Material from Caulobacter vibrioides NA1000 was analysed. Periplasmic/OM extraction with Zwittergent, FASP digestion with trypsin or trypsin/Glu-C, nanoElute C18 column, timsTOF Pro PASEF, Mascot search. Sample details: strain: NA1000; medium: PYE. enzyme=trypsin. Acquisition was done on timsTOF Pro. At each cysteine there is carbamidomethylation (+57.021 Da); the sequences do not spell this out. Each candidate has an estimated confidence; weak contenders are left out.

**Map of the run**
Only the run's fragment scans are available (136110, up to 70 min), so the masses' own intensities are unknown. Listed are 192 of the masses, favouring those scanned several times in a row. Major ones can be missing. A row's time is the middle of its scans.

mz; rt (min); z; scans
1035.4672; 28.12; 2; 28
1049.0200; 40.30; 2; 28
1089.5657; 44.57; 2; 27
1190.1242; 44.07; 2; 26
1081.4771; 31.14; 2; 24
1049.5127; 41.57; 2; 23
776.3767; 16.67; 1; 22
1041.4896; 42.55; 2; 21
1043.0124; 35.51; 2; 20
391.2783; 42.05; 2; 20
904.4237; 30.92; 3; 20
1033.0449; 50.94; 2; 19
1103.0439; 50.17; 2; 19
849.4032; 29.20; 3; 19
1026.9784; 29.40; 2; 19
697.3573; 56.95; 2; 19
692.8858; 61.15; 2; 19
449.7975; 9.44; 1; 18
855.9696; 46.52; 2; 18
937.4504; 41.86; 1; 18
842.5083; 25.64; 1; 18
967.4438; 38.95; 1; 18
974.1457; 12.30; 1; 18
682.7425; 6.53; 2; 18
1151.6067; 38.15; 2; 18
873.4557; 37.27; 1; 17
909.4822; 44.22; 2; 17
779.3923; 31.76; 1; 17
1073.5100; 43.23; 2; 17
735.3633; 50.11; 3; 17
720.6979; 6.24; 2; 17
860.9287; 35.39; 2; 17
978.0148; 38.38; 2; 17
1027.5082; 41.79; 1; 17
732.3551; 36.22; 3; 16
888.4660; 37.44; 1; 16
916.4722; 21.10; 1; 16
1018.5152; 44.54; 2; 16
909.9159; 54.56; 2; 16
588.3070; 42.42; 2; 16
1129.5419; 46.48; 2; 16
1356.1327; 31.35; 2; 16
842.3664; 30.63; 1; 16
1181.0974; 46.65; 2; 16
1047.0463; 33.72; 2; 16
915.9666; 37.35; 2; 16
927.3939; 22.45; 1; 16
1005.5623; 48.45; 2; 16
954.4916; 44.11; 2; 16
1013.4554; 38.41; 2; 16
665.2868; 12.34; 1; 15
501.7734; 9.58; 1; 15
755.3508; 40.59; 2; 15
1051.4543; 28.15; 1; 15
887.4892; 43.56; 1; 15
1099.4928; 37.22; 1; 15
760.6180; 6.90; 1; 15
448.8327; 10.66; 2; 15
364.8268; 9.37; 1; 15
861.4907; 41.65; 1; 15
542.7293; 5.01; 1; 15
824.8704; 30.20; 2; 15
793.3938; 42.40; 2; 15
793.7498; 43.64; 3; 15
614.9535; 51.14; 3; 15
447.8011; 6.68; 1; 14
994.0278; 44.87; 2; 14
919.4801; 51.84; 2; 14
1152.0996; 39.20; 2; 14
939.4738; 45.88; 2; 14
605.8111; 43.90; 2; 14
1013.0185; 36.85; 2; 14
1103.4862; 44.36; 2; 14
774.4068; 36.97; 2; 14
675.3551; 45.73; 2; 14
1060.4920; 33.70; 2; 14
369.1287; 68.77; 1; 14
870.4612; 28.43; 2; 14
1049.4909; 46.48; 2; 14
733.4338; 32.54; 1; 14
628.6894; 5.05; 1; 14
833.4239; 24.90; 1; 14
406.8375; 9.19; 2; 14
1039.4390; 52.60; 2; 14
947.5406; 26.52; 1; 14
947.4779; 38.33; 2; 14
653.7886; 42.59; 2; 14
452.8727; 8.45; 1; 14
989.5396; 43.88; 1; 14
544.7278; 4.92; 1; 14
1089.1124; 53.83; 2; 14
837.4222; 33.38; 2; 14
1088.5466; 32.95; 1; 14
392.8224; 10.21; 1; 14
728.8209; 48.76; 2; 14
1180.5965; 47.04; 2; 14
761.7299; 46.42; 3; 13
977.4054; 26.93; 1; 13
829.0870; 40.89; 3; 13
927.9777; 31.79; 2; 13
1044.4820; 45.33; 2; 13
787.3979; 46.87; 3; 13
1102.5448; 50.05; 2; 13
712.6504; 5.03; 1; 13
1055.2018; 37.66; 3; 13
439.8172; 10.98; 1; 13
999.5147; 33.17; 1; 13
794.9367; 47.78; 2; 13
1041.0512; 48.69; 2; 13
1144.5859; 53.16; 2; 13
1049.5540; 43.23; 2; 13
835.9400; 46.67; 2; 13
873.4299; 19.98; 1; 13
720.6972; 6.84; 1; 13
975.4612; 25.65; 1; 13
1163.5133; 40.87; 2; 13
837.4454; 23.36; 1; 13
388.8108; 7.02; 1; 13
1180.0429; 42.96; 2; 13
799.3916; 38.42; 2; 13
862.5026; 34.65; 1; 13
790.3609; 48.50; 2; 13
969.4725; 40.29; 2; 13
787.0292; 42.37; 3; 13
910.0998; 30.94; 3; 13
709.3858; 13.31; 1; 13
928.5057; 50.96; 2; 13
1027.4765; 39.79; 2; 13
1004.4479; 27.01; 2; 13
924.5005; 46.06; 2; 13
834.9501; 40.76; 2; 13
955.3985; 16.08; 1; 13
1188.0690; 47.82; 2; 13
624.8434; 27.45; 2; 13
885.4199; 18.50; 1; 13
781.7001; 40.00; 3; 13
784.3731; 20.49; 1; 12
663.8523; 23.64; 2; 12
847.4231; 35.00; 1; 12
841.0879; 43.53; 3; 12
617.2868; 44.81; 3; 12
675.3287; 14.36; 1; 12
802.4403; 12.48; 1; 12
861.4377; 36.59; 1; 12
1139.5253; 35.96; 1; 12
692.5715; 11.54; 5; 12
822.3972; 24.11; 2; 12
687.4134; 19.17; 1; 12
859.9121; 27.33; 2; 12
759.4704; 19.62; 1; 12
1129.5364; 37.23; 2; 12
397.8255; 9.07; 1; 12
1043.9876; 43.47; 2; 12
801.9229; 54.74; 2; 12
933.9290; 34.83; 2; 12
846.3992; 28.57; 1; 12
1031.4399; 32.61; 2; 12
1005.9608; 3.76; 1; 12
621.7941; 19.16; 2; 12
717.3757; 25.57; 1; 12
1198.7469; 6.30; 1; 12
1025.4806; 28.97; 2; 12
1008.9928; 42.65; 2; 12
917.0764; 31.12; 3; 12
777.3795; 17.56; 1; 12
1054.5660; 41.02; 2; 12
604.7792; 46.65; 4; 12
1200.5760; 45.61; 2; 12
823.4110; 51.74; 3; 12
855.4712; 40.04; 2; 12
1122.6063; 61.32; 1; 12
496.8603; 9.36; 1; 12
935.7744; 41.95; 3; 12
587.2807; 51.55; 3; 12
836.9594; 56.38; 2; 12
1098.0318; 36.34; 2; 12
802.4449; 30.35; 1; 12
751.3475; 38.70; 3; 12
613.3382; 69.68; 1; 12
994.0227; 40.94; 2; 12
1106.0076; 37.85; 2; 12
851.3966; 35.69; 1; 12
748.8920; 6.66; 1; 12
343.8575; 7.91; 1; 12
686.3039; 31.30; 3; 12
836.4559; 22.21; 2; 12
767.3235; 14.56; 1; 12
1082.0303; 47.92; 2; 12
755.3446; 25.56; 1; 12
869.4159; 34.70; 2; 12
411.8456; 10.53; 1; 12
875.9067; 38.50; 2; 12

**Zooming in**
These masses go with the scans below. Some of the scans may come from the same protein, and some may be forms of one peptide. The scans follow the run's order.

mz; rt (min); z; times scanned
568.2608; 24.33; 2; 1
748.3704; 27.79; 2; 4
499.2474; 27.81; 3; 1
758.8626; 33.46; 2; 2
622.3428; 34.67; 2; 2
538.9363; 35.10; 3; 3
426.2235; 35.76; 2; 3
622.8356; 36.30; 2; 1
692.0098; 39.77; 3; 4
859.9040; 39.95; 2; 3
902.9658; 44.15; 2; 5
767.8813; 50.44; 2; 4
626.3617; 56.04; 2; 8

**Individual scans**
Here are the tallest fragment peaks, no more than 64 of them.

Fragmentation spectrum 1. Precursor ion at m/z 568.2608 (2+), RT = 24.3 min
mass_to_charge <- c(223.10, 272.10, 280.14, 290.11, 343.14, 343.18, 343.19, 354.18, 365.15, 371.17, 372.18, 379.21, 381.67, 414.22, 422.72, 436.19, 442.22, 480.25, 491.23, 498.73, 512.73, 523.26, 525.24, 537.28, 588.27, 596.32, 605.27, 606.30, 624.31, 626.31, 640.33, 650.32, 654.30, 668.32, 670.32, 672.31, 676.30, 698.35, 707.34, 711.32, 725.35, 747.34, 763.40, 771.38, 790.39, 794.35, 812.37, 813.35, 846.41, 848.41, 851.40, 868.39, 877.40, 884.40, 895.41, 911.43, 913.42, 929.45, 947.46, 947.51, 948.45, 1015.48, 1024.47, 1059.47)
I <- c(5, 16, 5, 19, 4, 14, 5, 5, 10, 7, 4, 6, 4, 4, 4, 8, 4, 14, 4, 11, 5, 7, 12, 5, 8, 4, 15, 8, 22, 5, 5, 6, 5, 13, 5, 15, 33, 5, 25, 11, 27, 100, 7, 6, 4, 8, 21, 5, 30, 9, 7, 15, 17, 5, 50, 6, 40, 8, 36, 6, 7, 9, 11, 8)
Peaks accounted for: 605.27 [y6], 676.30 [y7], 747.34 [y8], 846.41 [y9], 947.46 [y10], 290.11 [b3], 668.32 [b7], 812.37 [b9], 913.42 [b10], 929.45 [y10-H2O], 272.10 [b3-H2O], 371.17 [b4-H2O], 895.41 [b10-H2O], 640.33 [a7], 379.21 [internal VAAH]
Plausible peptides:
1. GMTVAAHGSTFG [0.99]

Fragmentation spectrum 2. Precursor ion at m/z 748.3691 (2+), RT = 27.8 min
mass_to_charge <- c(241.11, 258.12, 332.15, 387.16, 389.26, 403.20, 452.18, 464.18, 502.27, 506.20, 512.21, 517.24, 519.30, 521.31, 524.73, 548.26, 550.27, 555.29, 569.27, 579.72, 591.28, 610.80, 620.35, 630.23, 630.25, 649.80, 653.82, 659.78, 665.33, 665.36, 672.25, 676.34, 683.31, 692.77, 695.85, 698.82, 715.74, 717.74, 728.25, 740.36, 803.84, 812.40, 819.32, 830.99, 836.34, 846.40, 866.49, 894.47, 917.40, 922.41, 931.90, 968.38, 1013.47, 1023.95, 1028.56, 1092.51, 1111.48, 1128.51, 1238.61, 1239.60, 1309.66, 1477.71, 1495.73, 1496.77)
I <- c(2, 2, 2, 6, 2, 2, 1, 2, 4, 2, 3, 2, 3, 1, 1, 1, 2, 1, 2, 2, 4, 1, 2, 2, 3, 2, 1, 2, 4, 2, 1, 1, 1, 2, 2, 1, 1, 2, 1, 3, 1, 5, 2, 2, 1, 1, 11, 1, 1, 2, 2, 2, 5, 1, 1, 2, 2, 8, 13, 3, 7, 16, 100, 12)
Peaks accounted for: 519.30 [y5], 866.49 [y8], 555.29 [y11++], 1238.61 [y12], 1309.66 [y13], 258.12 [b2], 387.16 [b3], 630.25 [b6], 502.27 [y5-NH3], 610.80 [y12-H2O++], 1495.73 [p]
Plausible peptides:
1. WAEGGEPHIMAVAK [0.60]
2. something else [0.40]

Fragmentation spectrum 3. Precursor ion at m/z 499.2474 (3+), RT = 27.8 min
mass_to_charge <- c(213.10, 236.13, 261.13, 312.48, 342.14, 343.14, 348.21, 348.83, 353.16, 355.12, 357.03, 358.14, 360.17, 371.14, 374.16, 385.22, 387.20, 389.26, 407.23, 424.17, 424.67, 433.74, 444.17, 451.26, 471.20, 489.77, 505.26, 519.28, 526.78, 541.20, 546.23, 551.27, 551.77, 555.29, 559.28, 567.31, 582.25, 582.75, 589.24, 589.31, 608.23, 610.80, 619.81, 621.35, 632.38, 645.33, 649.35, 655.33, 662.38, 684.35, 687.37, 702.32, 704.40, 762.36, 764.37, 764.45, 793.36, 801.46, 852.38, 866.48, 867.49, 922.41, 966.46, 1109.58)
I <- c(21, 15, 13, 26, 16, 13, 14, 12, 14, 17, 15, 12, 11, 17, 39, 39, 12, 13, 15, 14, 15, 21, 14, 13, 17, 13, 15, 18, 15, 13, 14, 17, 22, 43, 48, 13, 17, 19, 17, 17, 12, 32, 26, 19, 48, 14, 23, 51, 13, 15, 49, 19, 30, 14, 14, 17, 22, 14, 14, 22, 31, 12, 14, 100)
Peaks accounted for: 632.38 [y6], 385.22 [y7++], 866.48 [y8], 433.74 [y8++], 526.78 [y10++], 1109.58 [y11], 555.29 [y11++], 619.81 [y12++], 655.33 [y13++], 489.77 [y9-NH3++], 610.80 [y12-H2O++], 649.35 [internal PHIMAV]
Plausible peptides:
1. WAEGGEPHIMAVAK [0.99]

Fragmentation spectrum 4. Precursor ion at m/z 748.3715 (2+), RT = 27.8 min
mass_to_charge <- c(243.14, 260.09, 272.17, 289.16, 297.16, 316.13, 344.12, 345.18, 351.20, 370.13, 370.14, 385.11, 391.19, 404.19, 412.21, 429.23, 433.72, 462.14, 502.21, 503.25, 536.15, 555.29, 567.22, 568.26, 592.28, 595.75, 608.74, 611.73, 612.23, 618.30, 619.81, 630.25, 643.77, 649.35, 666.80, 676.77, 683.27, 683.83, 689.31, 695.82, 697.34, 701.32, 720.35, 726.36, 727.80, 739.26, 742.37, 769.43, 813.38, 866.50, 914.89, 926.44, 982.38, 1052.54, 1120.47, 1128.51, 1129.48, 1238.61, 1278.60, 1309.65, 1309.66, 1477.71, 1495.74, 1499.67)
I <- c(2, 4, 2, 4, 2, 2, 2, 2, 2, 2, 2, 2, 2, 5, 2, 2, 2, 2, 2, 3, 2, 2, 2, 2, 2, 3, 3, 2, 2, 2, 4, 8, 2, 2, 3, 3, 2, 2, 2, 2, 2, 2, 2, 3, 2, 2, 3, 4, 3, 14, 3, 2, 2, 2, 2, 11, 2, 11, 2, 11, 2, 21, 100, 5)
The same neutral mass as scan 3, at another charge and at about the same time. Recurring here: scan 3's y8, y11++ and y12++.
Peaks accounted for: 769.43 [y7], 866.50 [y8], 1052.54 [y10], 555.29 [y11++], 1238.61 [y12], 619.81 [y12++], 1309.66 [y13], 630.25 [b6], 1278.60 [b12], 612.23 [b6-H2O], 1495.74 [p]
Plausible peptides:
1. WAEGGEPHIMAVAK [0.99]

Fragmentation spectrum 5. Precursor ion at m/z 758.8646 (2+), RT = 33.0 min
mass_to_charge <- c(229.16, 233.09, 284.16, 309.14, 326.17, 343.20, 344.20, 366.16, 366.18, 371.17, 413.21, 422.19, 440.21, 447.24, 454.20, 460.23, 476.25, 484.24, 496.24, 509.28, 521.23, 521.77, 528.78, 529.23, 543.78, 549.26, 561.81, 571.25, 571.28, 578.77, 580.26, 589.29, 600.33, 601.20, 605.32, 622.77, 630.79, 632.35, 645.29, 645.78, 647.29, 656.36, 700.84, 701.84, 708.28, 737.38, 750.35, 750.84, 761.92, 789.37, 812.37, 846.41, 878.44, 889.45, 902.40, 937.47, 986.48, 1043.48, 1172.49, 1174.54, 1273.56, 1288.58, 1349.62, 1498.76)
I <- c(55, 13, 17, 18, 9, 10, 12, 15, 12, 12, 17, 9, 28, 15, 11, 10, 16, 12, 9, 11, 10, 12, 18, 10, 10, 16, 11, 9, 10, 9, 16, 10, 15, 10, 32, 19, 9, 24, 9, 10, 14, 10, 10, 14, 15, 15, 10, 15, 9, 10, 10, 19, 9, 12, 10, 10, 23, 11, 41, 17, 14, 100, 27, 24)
Peaks accounted for: 229.16 [y2], 343.20 [y3], 986.48 [y10], 460.23 [b5], 812.37 [b9], 1174.54 [b13], 1288.58 [b14], 326.17 [y3-NH3], 440.21 [y5-NH3], 371.17 [b4-H2O], 578.77 [b13-H2O++], 750.35 [p-NH3++]
Plausible peptides:
1. GMTVAAHGSTFGGNPL [0.75]
2. something else [0.25]

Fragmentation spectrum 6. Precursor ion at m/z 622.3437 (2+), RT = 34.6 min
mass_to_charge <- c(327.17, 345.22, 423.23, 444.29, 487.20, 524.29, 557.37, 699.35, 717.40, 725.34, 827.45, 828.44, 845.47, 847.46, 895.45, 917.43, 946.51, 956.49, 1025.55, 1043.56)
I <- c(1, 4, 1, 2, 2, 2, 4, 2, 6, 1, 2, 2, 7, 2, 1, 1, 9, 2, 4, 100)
Peaks accounted for: 345.22 [y3], 444.29 [y4], 557.37 [y5], 717.40 [y6], 845.47 [y7], 423.23 [y7++], 946.51 [y8], 1043.56 [y9], 956.49 [b9], 828.44 [y7-NH3], 1025.55 [y9-H2O], 327.17 [internal PTQ], 487.20 [internal PTQC], 699.35 [internal PTQCLV]
Plausible peptides:
1. SIPTQCLVGLR [0.99]

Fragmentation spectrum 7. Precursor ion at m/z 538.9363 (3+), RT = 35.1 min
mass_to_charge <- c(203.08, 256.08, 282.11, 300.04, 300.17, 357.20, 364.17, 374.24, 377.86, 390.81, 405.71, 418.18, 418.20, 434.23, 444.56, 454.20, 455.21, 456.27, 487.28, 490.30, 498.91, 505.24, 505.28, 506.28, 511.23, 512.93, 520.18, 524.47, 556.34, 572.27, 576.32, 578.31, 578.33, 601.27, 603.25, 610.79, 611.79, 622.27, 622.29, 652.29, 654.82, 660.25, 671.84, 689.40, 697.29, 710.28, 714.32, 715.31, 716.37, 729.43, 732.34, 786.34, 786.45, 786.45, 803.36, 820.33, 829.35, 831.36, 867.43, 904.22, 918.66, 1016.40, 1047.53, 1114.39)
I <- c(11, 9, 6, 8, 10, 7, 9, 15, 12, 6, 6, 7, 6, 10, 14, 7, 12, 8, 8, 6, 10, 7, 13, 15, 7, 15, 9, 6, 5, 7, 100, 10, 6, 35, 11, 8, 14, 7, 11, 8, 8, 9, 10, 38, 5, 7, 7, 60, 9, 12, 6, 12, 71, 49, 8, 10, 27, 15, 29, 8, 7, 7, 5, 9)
Peaks accounted for: 374.24 [y4], 505.28 [y5], 576.32 [y6], 689.40 [y7], 786.45 [y8], 454.20 [b5], 601.27 [b6], 715.31 [b8], 829.35 [b9]
Plausible peptides:
1. AHGSTFGGNPLAMAVGK [0.99]

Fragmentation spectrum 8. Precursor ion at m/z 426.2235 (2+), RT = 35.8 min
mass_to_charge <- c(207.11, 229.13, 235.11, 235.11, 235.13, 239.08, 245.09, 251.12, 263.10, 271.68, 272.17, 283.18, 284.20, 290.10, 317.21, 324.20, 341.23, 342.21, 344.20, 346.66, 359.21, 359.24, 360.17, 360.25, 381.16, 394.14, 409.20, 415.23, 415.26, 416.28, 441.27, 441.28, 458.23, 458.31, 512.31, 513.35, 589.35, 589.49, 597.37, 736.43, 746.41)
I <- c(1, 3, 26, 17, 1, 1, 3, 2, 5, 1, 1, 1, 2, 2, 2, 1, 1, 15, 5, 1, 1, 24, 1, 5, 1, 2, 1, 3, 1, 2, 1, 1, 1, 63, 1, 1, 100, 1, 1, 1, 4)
Peaks accounted for: 359.24 [y3], 458.31 [y4], 589.35 [y5], 736.43 [y6], 263.10 [b2], 394.14 [b3], 229.13 [y2-NH3], 341.23 [y3-H2O], 342.21 [y3-NH3], 441.28 [y4-NH3], 245.09 [b2-H2O], 235.11 [a2], 284.20 [internal VLA], 344.20 [internal MVL], 415.23 [internal MVLA]
Plausible peptides:
1. DFMVLAR [0.99]

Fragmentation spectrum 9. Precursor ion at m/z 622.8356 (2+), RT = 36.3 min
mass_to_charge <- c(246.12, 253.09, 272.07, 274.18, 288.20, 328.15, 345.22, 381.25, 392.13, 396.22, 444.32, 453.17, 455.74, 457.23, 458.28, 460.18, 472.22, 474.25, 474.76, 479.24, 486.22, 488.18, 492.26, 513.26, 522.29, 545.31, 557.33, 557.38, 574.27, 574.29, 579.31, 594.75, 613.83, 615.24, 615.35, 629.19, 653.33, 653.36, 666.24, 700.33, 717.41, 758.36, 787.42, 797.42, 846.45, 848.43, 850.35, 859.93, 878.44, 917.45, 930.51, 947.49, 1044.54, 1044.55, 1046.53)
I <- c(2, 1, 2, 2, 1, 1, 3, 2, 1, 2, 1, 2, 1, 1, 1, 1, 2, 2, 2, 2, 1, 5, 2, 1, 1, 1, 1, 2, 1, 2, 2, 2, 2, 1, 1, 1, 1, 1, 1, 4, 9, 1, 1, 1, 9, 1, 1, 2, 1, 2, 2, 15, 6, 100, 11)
Compared with scan 6, the neutral mass is about 0.98 Da heavier. Recurring here: scan 6's y3, y5 and y6. Moved by the same mass: that scan's y7 to 846.45, y8 to 947.49, y9 to 1044.55.
Peaks accounted for: 288.20 [y2], 345.22 [y3], 557.38 [y5], 717.41 [y6], 846.45 [y7], 947.49 [y8], 474.25 [y8++], 1044.55 [y9], 613.83 [p-H2O++], 328.15 [internal PTQ[+0.9840]], 488.18 [internal PTQ[+0.9840]C], 700.33 [internal PTQ[+0.9840]CLV]
Plausible peptides:
1. SIPTQ[+0.9840]CLVGLR [0.99]

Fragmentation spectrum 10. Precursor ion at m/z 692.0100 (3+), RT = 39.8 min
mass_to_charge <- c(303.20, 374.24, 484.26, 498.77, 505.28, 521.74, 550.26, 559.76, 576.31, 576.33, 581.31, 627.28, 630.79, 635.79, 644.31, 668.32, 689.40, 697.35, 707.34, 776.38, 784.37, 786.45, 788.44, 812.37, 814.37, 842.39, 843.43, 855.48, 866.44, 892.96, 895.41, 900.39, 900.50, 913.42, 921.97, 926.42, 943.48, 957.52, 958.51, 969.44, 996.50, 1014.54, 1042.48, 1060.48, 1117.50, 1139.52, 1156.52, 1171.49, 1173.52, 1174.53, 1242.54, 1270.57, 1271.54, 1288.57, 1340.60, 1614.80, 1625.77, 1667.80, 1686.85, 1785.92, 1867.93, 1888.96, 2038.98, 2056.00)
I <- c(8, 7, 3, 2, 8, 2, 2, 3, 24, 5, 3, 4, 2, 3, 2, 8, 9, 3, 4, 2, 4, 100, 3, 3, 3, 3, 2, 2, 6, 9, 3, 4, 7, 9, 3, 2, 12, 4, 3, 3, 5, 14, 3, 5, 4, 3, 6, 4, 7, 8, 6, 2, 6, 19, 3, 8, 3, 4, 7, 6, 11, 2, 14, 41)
Relative to scan 7, this peptide measures about 459.22 Da heavier. The peaks in common include that scan's y4, y5, y6, y7 and y8. Moved by the same mass: that scan's b5 to 913.42 (b10 here), b6 to 1060.48 (b11 here), b8 to 1174.53 (b13 here), b9 to 1288.57 (b14 here).
Peaks accounted for: 303.20 [y3], 374.24 [y4], 505.28 [y5], 576.31 [y6], 689.40 [y7], 786.45 [y8], 900.50 [y9], 957.52 [y10], 1014.54 [y11], 581.31 [y12++], 1614.80 [y17], 843.43 [y18++], 892.96 [y19++], 943.48 [y20++], 668.32 [b7], 812.37 [b9], 913.42 [b10], 1060.48 [b11], 1117.50 [b12], 1174.53 [b13], 1288.57 [b14], 1867.93 [y20-H2O], 895.41 [b10-H2O], 1042.48 [b11-H2O], 521.74 [b11-H2O++], 550.26 [b12-H2O++], 1156.52 [b13-H2O], 1270.57 [b14-H2O], 1271.54 [b14-NH3], 635.79 [b14-H2O++], 776.38 [b17-H2O++], 842.39 [b18-NH3++], 784.37 [a9], 484.26 [internal PLAMA]
Plausible peptides:
1. GMTVAAHGSTFGGNPLAMAVGK [0.99]

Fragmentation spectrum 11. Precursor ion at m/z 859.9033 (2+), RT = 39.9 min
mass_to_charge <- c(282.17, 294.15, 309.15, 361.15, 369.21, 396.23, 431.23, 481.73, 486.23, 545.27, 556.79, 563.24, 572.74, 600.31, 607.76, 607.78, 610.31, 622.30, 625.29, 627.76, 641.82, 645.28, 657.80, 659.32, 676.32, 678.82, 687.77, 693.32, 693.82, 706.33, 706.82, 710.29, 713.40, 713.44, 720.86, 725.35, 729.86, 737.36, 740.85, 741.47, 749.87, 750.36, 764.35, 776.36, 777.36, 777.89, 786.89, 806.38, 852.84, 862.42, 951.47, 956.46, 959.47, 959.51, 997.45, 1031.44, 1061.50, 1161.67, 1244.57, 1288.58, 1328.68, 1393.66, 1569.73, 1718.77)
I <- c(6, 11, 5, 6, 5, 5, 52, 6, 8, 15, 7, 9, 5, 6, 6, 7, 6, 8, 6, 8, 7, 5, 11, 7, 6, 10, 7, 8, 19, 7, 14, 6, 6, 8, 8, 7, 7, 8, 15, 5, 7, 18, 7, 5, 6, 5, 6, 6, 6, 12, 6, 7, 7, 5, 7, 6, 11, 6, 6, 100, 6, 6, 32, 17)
Against scan 10, this peptide measures about 355.22 Da lighter. The peaks in common include that scan's b14. Shifted by that mass: scan 10's y8 to 431.23 (y4 here), y11 to 659.32 (y7 here).
Peaks accounted for: 431.23 [y4], 545.27 [y5], 659.32 [y7], 806.38 [y8], 725.35 [b8], 1288.58 [b14], 693.32 [b15++], 749.87 [b16++], 1569.73 [b17], 706.33 [y15-H2O++], 740.85 [b16-H2O++], 776.36 [b17-H2O++]
Plausible peptides:
1. GMTVAAHGSTFGGNPLAM [0.75]
2. something else [0.25]

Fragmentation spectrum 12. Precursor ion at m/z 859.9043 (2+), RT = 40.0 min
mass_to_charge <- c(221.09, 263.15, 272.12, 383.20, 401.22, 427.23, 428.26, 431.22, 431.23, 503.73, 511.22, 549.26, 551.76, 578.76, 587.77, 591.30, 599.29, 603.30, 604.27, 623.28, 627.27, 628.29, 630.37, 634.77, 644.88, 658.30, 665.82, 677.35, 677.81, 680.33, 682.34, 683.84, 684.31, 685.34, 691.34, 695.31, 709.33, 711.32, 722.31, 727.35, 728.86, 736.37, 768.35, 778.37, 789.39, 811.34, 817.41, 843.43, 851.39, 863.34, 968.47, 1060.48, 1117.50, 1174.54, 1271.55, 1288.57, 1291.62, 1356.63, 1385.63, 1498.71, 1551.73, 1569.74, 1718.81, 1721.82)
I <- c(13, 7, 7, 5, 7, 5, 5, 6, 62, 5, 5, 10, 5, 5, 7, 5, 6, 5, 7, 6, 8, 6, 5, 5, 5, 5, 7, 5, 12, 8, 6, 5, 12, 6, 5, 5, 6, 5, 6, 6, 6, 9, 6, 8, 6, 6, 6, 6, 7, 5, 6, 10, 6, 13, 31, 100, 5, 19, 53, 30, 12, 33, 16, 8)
Compared with scan 10, this peptide measures about 355.21 Da lighter. Shared peaks include that scan's b11, b12, b13 and b14. Moved by the same mass, divided by the ion's charge: that scan's y8 to 431.23 (y4 here), y18++ to 665.82 (y14++ here).
Peaks accounted for: 431.23 [y4], 665.82 [y14++], 1060.48 [b11], 1117.50 [b12], 1174.54 [b13], 587.77 [b13++], 1288.57 [b14], 1385.63 [b15], 1498.71 [b16], 1569.74 [b17], 578.76 [b13-H2O++], 1271.55 [b14-NH3], 684.31 [b15-H2O++], 1551.73 [b17-H2O], 851.39 [p-NH3++], 1718.81 [p]
Plausible peptides:
1. GMTVAAHGSTFGGNPLAM [0.80]
2. something else [0.20]

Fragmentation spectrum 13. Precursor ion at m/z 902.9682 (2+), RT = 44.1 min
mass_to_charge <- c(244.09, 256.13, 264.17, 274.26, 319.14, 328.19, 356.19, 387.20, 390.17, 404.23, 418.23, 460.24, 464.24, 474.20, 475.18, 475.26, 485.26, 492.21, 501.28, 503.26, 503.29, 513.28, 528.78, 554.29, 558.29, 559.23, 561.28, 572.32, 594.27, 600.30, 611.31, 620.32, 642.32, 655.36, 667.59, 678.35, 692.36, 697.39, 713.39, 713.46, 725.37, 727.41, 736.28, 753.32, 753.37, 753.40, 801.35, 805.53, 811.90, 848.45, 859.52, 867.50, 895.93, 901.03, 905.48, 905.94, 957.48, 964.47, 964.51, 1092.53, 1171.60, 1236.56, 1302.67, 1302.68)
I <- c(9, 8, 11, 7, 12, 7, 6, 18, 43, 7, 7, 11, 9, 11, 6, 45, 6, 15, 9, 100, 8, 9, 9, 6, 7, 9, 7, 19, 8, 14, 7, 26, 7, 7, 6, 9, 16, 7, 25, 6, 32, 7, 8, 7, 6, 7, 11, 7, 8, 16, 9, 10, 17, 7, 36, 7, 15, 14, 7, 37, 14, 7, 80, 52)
Peaks accounted for: 418.23 [y4], 620.32 [y6], 964.47 [y9], 1092.53 [y11], 1302.67 [y13], 725.37 [y14++], 356.19 [b5], 503.26 [b6], 713.39 [b8], 485.26 [b6-H2O], 475.26 [a6], 319.14 [internal GGGF]
Plausible peptides:
1. ALGGGFPIGACLATTEAAK [0.90]

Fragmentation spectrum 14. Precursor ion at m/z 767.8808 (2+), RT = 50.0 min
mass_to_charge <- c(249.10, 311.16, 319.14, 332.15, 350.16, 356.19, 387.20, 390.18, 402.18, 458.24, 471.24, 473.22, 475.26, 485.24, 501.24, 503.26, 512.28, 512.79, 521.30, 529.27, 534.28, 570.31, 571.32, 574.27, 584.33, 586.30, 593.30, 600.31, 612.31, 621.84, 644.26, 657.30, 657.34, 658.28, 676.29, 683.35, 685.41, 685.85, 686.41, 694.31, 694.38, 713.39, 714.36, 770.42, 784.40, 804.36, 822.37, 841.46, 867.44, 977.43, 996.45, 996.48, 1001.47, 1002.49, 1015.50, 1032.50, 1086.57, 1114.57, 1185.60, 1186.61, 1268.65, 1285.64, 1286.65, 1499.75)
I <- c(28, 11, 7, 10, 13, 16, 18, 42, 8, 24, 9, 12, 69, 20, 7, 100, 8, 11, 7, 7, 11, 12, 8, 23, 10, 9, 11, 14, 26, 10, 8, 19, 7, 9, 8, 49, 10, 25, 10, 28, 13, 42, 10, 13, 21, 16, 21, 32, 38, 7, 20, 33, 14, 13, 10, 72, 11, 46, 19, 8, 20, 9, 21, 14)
Relative to scan 13, this peptide measures about 270.17 Da lighter. Shared peaks include that scan's b5, b6 and b8. Shifted by that mass: scan 13's y6 to 350.16 (y3 here), y9 to 694.31 (y6 here), y11 to 822.37 (y8 here), y13 to 1032.50 (y10 here).
Peaks accounted for: 249.10 [y2], 350.16 [y3], 534.28 [y5], 694.31 [y6], 822.37 [y8], 1032.50 [y10], 356.19 [b5], 503.26 [b6], 600.31 [b7], 713.39 [b8], 770.42 [b9], 841.46 [b10], 1001.47 [b11], 1114.57 [b12], 1185.60 [b13], 1286.65 [b14], 332.15 [y3-H2O], 676.29 [y6-H2O], 804.36 [y8-H2O], 485.24 [b6-H2O], 1268.65 [b14-H2O], 475.26 [a6], 1086.57 [a12], 402.18 [internal IGAC], 612.31 [internal PIGACL]
Plausible peptides:
1. ALGGGFPIGACLATTE [0.99]

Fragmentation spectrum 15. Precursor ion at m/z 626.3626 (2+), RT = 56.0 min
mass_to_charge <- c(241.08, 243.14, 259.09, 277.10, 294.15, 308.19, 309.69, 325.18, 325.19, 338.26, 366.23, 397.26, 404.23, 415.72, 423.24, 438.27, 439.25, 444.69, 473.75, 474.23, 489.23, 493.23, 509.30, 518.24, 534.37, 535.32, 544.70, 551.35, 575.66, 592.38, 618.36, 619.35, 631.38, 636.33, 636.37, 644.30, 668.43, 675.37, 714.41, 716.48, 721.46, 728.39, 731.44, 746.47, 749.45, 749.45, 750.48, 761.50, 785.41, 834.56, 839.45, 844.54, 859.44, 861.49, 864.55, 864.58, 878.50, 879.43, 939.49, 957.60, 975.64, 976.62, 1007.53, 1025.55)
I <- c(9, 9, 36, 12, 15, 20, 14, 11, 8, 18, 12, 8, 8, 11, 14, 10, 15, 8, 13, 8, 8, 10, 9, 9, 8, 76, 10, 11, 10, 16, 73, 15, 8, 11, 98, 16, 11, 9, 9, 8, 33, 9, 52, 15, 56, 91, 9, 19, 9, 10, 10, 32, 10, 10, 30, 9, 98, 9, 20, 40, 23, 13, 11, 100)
Peaks accounted for: 277.10 [y2], 1025.55 [y9], 534.37 [b5], 761.50 [b7], 975.64 [b9], 259.09 [y2-H2O], 1007.53 [y9-H2O], 631.38 [b6-NH3], 844.54 [b8-H2O], 957.60 [b9-H2O], 325.19 [internal PLN], 438.27 [internal PLNL], 535.32 [internal PPLNL], 636.37 [internal PPLNLT]
Plausible peptides:
1. LLPPLNLTIEE [0.65]
2. something else [0.35]

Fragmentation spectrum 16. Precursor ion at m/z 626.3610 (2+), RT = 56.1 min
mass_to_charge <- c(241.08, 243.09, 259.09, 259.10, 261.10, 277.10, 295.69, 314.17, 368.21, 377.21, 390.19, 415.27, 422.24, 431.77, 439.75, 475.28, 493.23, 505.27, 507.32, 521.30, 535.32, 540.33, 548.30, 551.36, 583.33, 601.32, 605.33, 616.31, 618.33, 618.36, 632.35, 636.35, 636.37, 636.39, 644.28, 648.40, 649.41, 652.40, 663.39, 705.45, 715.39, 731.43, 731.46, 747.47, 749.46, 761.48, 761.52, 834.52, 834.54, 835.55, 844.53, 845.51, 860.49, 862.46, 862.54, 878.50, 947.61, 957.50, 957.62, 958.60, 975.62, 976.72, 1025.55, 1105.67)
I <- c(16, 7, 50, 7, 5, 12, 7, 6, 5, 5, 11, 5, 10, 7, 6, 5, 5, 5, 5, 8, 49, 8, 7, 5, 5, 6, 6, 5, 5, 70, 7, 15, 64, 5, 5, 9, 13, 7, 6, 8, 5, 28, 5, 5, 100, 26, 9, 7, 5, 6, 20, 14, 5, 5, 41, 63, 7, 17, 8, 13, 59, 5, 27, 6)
Peaks accounted for: 277.10 [y2], 390.19 [y3], 1025.55 [y9], 648.40 [b6], 761.48 [b7], 862.54 [b8], 975.62 [b9], 259.09 [y2-H2O], 844.53 [b8-H2O], 845.51 [b8-NH3], 957.62 [b9-H2O], 958.60 [b9-NH3], 834.54 [a8], 422.24 [internal PPLN], 535.32 [internal PPLNL], 636.37 [internal PPLNLT], 652.40 [internal PLNLTI]
Plausible peptides:
1. LLPPLNLTIEE [0.99]

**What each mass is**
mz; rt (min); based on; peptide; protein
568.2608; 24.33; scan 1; GMTVAAHGSTFG; argD2
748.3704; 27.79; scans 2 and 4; WAEGGEPHIMAVAK; argD2
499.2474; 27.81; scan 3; WAEGGEPHIMAVAK; argD2
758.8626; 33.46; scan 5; GMTVAAHGSTFGGNPL (uncertain); argD2, if the peptide is right
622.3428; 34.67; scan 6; SIPTQCLVGLR; argD2
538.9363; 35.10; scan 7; AHGSTFGGNPLAMAVGK; argD2
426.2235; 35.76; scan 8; DFMVLAR; argD2
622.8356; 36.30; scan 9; SIPTQ[+0.9840]CLVGLR; argD2
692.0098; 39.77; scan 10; GMTVAAHGSTFGGNPLAMAVGK; argD2
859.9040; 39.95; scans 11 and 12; GMTVAAHGSTFGGNPLAM (uncertain); argD2, if the peptide is right
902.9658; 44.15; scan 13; ALGGGFPIGACLATTEAAK; argD2
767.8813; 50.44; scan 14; ALGGGFPIGACLATTE; argD2
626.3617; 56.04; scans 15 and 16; LLPPLNLTIEE; argD2

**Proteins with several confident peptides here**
- Scans 1, 3, 4, 6, 7, 8, 9, 10, 13, 14 and 16: 9 peptides of Acetylornithine aminotransferase 2 (argD2, Q9A652). These scans cover residues 201-211, 241-295, 352-358 and 374-384 of its 405 residues. Scans 2, 5, 11, 12 and 15 may belong here too.